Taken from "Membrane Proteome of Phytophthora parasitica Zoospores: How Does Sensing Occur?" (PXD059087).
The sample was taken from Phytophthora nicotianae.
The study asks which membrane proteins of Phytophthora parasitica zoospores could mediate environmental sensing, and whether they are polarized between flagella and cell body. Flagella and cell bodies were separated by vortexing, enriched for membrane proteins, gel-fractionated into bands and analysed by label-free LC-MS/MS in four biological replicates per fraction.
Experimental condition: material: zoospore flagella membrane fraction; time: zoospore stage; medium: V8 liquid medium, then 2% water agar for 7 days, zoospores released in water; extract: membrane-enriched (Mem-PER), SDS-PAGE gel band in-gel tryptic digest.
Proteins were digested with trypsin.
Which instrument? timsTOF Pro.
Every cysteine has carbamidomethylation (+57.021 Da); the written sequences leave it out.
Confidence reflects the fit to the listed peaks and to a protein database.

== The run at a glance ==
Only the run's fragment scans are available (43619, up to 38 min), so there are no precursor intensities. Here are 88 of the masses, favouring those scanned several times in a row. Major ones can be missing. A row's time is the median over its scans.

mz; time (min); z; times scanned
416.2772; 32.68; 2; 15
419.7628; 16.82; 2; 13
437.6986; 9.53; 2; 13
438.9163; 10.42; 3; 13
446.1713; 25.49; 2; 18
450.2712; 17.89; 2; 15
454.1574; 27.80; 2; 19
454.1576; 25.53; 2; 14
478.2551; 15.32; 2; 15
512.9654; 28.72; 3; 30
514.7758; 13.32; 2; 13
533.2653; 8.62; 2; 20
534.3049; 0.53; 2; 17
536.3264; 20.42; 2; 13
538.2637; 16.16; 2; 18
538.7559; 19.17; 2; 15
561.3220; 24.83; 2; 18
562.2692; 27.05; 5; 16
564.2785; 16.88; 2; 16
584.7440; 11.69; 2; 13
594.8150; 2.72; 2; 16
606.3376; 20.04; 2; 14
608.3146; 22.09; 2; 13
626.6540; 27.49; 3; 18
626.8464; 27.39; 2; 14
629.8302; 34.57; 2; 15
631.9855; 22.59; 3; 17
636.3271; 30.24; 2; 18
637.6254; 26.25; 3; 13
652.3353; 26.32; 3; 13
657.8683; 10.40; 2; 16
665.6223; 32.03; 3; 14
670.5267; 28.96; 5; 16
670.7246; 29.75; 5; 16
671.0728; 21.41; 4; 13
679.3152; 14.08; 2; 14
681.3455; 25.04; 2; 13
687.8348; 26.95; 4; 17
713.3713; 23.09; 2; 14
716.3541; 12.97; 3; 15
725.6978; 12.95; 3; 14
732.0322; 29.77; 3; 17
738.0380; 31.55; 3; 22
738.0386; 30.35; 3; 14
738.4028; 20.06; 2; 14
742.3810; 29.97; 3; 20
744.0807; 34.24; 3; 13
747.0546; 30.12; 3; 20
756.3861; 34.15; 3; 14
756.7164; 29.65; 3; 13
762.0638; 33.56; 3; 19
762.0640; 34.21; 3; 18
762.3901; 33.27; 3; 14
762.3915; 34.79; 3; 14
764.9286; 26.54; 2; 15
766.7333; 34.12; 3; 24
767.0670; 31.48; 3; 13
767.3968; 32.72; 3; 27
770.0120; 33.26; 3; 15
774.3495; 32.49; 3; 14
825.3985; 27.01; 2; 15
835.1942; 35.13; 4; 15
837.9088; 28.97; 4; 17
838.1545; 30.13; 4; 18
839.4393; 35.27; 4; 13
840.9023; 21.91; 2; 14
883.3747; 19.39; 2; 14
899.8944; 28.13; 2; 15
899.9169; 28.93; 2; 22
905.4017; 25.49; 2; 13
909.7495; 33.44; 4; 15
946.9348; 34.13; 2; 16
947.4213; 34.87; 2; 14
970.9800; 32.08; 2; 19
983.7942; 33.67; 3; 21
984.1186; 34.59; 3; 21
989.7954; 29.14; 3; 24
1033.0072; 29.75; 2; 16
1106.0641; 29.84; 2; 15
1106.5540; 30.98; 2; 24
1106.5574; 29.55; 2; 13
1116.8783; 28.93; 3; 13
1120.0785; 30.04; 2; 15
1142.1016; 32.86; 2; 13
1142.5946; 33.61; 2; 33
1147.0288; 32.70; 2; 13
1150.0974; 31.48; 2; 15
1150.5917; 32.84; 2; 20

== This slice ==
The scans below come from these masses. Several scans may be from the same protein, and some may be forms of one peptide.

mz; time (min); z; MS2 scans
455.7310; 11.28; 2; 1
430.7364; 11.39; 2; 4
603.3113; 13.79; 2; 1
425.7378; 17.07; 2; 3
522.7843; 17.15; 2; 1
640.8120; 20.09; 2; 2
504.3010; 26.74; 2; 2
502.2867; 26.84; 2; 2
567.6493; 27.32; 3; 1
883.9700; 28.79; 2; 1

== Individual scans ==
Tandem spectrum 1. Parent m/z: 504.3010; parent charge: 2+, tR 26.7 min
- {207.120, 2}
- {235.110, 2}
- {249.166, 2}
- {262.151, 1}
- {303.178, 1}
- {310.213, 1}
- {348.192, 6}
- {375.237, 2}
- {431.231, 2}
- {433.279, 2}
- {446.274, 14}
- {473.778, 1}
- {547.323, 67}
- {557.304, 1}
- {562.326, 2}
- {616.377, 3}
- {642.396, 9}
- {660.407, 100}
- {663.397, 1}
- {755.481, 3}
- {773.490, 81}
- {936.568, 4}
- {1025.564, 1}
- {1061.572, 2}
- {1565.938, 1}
Candidate peptides:
1) AYILTAISR: 99%
Source protein: Eukaryotic translation initiation factor 3 subunit K (AM587_10009749, W2G8K8)
Matched peaks:
b2	235.110
y2	262.151
b3	348.192
y3	375.237
y4	446.274
y5	547.323
b5	562.326
y6-H2O	642.396
y6	660.407
y7-H2O	755.481
y7	773.490

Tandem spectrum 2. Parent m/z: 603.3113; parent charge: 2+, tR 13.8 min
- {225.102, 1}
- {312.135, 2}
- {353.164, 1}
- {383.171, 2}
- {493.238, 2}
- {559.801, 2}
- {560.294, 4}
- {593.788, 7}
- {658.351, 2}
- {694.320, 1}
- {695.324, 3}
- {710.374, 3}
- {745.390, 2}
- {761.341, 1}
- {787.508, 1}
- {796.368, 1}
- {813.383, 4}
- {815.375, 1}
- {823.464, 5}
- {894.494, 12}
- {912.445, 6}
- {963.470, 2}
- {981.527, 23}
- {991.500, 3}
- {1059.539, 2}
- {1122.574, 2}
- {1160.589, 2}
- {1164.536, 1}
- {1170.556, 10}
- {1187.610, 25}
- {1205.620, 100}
Candidate peptides:
1) SHSAISTEVFK: 99%
Source protein: Eukaryotic translation initiation factor 3 subunit K (AM587_10009749, W2G8K8)
Matched peaks:
b2	225.102
b3	312.135
b4	383.171
y10++	559.801
y6	710.374
b8	813.383
y7	823.464
y8	894.494
b9	912.445
y9	981.527
b10	1059.539
precursor	1205.620

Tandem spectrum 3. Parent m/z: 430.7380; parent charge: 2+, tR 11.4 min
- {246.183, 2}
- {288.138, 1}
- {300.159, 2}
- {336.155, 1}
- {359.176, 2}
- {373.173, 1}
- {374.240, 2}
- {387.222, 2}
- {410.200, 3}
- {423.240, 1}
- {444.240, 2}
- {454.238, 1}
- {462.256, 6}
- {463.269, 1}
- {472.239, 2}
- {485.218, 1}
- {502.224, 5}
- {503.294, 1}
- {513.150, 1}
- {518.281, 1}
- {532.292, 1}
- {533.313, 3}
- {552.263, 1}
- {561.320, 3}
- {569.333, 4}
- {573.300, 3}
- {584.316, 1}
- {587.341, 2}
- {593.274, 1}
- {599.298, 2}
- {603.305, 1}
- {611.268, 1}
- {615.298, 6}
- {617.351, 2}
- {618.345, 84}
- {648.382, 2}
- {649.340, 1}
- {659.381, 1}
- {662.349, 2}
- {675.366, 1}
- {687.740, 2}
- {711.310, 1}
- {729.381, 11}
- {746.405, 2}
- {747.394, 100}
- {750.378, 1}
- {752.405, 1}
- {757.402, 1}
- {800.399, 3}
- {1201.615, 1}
Candidate peptides:
1) IEGVTDVK: 99%
Source protein: Copper transport protein ATOX1 (AM587_10010422, W2GME6)
Matched peaks:
y2	246.183
b3	300.159
GVTD internal	373.173
y4-H2O	444.240
y4	462.256
y5	561.320
b6	615.298
y6	618.345
y7-H2O	729.381
y7	747.394

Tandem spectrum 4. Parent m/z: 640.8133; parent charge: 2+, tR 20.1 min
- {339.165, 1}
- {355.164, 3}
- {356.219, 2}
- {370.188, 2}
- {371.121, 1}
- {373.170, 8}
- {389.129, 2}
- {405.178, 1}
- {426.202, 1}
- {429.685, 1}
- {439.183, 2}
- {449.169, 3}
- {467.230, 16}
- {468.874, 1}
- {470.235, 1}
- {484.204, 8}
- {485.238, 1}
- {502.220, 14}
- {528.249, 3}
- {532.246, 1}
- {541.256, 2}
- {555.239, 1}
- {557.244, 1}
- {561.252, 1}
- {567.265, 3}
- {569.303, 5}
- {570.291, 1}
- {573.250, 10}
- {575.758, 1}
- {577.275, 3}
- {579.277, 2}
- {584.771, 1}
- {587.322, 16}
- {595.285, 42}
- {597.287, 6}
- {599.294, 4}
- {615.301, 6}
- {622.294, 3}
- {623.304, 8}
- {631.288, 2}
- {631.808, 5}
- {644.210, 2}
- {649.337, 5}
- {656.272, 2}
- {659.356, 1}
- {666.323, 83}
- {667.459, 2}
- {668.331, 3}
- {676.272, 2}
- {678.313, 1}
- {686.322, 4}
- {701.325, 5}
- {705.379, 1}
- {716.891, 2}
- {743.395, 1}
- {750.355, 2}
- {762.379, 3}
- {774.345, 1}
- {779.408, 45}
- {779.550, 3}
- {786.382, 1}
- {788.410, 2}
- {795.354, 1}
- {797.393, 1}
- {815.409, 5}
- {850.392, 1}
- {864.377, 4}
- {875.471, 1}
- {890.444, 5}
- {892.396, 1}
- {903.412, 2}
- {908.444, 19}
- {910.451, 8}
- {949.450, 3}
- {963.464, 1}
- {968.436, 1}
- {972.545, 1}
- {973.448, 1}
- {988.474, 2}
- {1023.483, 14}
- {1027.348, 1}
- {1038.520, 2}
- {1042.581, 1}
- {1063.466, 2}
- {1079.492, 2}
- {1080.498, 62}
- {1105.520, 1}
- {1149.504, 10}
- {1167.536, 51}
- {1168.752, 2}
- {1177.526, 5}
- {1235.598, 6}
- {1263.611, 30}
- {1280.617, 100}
Candidate peptides:
1) LSGDELAQYER: 99%
Source protein: Uncharacterized protein (L917_00173, W2M481)
Matched peaks:
b4-H2O	355.164
b4	373.170
SGDE internal	389.129
y3	467.230
b5-H2O	484.204
b5	502.220
y9-NH3++	532.246
y10-NH3++	575.758
y4-H2O	577.275
y4	595.285
b6-H2O	597.287
b6	615.301
precursor-H2O++	631.808
y5	666.323
b7-H2O	668.331
b7	686.322
y6-NH3	762.379
y6	779.408
y7-H2O	890.444
y7	908.444
y8	1023.483
y9-NH3	1063.466
y9	1080.498
y10-H2O	1149.504
y10	1167.536
precursor	1280.617

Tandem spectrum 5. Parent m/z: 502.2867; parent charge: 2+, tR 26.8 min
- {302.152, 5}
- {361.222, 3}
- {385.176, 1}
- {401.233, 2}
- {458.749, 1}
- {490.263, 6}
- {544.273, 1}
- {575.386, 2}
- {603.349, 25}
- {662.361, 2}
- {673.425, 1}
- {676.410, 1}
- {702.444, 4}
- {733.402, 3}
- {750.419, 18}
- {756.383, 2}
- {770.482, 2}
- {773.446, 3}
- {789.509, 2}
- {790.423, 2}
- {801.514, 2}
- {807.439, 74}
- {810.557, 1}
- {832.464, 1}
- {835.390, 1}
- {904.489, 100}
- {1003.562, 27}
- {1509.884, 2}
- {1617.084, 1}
Candidate peptides:
1) VPGFLESVR: 99%
Source protein: Eukaryotic translation initiation factor 3 subunit K (AM587_10009749, W2G8K8)
Matched peaks:
PGF internal	302.152
y3	361.222
y4	490.263
y5	603.349
y6	750.419
y7-NH3	790.423
y7	807.439
y8	904.489
precursor	1003.562

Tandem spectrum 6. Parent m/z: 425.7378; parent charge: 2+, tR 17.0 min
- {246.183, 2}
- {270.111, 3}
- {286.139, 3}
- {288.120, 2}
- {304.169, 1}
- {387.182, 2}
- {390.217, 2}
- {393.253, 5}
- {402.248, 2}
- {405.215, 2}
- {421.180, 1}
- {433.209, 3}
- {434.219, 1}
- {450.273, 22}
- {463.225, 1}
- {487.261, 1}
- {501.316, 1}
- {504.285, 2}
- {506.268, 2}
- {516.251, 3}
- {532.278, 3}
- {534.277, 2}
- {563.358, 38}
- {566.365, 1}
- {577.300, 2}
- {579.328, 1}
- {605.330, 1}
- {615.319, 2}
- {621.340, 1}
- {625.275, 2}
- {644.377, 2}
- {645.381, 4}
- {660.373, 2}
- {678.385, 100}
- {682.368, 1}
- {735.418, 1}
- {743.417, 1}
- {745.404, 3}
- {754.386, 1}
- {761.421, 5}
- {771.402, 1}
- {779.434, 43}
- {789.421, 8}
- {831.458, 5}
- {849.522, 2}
Candidate peptides:
1) ATDIGFVK: 99%
Source protein: 40S ribosomal protein S29 (AM587_10014558, A0A0W8BYX3)
Matched peaks:
y2	246.183
b3-H2O	270.111
DIG internal	286.139
b3	288.120
GFV internal	304.169
y7++	390.217
y3	393.253
DIGF internal	433.209
y4	450.273
y5	563.358
y6-H2O	660.373
y6	678.385
y7-H2O	761.421
y7	779.434

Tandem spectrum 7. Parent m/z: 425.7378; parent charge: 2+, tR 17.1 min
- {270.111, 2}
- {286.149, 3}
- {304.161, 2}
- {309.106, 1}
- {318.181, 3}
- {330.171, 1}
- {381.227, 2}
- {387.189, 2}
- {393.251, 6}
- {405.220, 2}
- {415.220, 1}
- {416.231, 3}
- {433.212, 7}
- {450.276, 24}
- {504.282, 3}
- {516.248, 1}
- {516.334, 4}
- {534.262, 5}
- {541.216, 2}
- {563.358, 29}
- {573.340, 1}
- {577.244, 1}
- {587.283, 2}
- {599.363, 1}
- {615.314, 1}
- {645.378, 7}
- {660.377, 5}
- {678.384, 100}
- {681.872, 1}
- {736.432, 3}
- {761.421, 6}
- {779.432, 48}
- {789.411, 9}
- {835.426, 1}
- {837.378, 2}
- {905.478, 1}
Same precursor as scan 6 and at about the same time. The peaks in common include scan 6's y3, y4, y5, y6 and y7.
Candidate peptides:
1) ATDIGFVK: 99%
Source protein: 40S ribosomal protein S29 (AM587_10014558, A0A0W8BYX3)
Matched peaks:
b3-H2O	270.111
IGF internal	318.181
TDIG internal	387.189
y3	393.251
DIGF internal	433.212
y4	450.276
y5	563.358
b6-H2O	587.283
y6-H2O	660.377
y6	678.384
y7-H2O	761.421
y7	779.432

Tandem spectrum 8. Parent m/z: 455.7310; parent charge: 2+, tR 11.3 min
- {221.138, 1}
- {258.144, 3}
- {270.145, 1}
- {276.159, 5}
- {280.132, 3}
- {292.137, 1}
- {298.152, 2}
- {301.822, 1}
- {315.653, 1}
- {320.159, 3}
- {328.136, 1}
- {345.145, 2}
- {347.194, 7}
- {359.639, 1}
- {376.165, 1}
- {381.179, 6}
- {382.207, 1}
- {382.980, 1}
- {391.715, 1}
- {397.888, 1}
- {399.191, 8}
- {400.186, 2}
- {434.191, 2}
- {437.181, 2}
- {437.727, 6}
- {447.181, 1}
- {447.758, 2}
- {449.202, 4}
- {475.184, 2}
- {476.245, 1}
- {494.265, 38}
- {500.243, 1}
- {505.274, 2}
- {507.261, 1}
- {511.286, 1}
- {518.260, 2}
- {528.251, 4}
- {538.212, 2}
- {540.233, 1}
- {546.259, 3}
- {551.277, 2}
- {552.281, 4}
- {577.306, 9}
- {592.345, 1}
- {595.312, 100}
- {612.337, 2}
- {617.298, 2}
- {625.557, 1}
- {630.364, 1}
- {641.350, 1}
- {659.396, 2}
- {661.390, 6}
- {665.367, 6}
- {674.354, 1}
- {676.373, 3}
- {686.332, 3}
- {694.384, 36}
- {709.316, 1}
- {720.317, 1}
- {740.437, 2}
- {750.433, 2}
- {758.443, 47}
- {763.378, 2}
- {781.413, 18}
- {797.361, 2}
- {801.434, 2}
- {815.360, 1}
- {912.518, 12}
Candidate peptides:
1) ESVTFAEK: 99%
Source protein: Eukaryotic translation initiation factor 3 subunit K (AM587_10009749, W2G8K8)
Matched peaks:
y2-H2O	258.144
y2	276.159
y3	347.194
y7-H2O++	382.207
b4-H2O	399.191
TFAE internal	449.202
y4-H2O	476.245
y4	494.265
b5-H2O	546.259
y5-H2O	577.306
y5	595.312
b6-H2O	617.298
y6-H2O	676.373
y6	694.384
y7	781.413

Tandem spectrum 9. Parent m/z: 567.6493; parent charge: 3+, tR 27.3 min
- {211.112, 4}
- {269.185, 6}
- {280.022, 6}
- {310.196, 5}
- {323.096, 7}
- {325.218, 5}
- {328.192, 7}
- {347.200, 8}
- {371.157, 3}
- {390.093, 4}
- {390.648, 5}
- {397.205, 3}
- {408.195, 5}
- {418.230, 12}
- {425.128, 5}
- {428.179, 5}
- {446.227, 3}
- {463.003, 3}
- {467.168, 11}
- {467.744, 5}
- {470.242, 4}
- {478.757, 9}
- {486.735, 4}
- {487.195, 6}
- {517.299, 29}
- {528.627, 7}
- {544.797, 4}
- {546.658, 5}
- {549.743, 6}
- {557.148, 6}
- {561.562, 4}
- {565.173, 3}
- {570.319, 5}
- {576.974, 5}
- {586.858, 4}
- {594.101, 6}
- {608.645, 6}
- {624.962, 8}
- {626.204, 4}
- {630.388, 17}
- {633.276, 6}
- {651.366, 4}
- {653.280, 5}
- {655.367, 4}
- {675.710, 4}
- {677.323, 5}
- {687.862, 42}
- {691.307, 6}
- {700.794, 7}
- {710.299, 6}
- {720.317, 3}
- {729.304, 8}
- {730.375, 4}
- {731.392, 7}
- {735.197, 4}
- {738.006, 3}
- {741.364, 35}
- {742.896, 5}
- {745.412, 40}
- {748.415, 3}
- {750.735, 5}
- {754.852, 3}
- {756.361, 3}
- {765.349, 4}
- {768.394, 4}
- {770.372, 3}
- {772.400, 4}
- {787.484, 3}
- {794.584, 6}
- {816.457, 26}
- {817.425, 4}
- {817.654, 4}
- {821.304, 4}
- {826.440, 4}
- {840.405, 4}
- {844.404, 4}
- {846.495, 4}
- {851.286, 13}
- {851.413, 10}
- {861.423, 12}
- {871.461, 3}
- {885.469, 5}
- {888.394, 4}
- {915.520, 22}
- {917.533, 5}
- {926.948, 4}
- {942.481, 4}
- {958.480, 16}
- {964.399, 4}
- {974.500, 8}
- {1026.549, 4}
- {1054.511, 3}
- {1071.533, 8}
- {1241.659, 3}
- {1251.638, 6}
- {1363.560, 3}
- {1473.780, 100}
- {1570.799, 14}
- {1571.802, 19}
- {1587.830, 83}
Candidate peptides:
1) LNVSDKEVADIVAAEK: 90%
Source protein: Eukaryotic translation initiation factor 3 subunit K (AM587_10009749, W2G8K8)
Matched peaks:
b4-NH3	397.205
y4	418.230
b9-NH3++	470.242
b9++	478.757
y5	517.299
y6	630.388
y13++	687.862
y7	745.412
b7-H2O	768.394
y8	816.457
b8	885.469
y9	915.520
y10-H2O	1026.549
b10-NH3	1054.511
b10	1071.533
y14	1473.780
y15-NH3	1570.799
y15-NH3 isotope	1571.802
y15	1587.830

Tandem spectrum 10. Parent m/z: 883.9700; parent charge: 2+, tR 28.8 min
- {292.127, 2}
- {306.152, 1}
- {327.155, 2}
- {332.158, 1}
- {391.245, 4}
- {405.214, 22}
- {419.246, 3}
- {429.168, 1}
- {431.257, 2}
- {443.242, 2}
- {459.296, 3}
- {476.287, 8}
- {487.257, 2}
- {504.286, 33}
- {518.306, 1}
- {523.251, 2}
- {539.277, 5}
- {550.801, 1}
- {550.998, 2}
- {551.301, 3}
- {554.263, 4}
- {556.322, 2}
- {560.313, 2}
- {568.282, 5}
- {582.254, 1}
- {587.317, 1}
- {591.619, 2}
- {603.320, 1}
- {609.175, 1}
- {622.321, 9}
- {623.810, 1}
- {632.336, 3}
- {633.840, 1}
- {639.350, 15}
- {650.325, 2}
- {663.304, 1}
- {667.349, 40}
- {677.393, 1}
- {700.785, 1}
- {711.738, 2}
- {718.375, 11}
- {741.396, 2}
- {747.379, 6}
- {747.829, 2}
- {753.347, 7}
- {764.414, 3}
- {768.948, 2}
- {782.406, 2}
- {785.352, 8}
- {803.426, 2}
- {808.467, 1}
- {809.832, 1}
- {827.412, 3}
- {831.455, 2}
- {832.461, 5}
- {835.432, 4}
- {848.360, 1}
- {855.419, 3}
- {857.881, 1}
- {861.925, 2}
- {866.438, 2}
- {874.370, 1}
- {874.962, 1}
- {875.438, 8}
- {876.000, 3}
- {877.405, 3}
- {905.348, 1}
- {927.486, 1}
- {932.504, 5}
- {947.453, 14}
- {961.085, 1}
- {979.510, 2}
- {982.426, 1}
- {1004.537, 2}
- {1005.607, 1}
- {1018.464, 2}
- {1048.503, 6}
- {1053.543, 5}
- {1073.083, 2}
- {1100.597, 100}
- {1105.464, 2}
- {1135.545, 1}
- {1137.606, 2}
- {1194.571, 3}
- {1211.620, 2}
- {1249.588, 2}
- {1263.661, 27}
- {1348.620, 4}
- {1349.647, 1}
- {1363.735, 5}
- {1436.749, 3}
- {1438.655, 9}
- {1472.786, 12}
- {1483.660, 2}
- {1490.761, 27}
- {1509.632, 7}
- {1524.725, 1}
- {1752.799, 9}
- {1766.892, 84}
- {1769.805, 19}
Candidate peptides:
1) LYQVYPATISAENVAK: 99%
Source protein: Eukaryotic translation initiation factor 3 subunit K (AM587_10009749, W2G8K8)
Matched peaks:
YQ internal	292.127
b3	405.214
y4	431.257
a4	476.287
b4-NH3	487.257
b4	504.286
y11++	550.801
YQVY internal	554.263
y5	560.313
y12-NH3++	623.810
y12++	632.336
a5	639.350
b5-NH3	650.325
b5	667.349
y7	718.375
b6-NH3	747.379
y15++	827.412
y8	831.455
b7	835.432
precursor-H2O++	874.962
y9	932.504
y11	1100.597
y12	1263.661
y14-H2O	1472.786
y14	1490.761

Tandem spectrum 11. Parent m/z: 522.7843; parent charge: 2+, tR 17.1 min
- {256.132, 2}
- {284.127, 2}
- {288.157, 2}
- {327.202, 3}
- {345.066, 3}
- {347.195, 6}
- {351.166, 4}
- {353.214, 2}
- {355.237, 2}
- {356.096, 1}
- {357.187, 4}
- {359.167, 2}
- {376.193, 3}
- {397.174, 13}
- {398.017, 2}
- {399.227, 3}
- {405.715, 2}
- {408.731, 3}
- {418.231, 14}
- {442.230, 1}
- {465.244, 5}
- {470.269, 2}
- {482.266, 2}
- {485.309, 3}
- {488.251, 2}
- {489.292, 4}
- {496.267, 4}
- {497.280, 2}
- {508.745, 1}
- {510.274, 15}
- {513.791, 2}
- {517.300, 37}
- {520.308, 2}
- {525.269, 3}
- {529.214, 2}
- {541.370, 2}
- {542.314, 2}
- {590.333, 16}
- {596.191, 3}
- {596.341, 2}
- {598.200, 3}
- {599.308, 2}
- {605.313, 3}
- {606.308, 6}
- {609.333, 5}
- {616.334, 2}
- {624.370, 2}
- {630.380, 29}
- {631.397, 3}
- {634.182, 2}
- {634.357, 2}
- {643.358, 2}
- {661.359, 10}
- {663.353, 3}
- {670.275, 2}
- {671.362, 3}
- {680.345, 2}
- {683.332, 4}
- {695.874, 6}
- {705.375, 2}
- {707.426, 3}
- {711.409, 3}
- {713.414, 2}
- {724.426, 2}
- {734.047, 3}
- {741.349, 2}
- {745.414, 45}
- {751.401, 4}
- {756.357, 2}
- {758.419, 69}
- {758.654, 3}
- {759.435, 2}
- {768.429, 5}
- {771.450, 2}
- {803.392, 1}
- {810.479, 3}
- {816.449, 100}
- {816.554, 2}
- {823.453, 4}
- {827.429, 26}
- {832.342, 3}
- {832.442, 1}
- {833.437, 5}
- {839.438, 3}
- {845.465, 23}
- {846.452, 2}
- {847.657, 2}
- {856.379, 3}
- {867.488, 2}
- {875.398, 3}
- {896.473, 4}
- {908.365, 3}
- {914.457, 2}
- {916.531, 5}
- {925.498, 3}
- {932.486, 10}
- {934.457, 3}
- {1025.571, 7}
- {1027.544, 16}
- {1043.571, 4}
Against scan 9, this peptide measures about 656.37 Da lighter. The peaks in common include scan 9's y4, y5, y6, y7 and y8.
Candidate peptides:
1) EVADIVAAEK: 99%
Source protein: Eukaryotic translation initiation factor 3 subunit K (AM587_10009749, W2G8K8)
Matched peaks:
y3	347.195
IVAA internal	355.237
b4-H2O	397.174
VADI internal	399.227
y8++	408.731
y4	418.231
y5	517.300
b6-H2O	609.333
y6	630.380
y7	745.414
b8-H2O	751.401
y8	816.449
Likely also present: LSSPATLNSR (2+, m/z 523.29): b3 288.157, y3 376.193, y7 758.419, y9 932.486

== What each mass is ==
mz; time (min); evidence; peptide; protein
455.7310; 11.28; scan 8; ESVTFAEK; Eukaryotic translation initiation factor 3 subunit K (W2G8K8)
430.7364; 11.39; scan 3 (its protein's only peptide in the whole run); IEGVTDVK; Copper transport protein ATOX1 (W2GME6) (rests on one peptide)
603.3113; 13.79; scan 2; SHSAISTEVFK; Eukaryotic translation initiation factor 3 subunit K (W2G8K8)
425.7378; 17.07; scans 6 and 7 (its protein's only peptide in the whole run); ATDIGFVK; 40S ribosomal protein S29 (A0A0W8BYX3) (rests on one peptide)
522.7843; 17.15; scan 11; EVADIVAAEK; Eukaryotic translation initiation factor 3 subunit K (W2G8K8)
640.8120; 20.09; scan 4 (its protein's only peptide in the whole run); LSGDELAQYER; Uncharacterized protein (W2M481) (rests on one peptide)
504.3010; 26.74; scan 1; AYILTAISR; Eukaryotic translation initiation factor 3 subunit K (W2G8K8)
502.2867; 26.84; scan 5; VPGFLESVR; Eukaryotic translation initiation factor 3 subunit K (W2G8K8)
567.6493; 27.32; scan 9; LNVSDKEVADIVAAEK; Eukaryotic translation initiation factor 3 subunit K (W2G8K8)
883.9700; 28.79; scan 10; LYQVYPATISAENVAK; Eukaryotic translation initiation factor 3 subunit K (W2G8K8)

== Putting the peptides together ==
- Scans 1, 2, 5, 8, 9, 10 and 11: 7 peptides of Eukaryotic translation initiation factor 3 subunit K (AM587_10009749, W2G8K8). These scans cover residues 67-82, 134-170 and 173-188 of its 229 residues.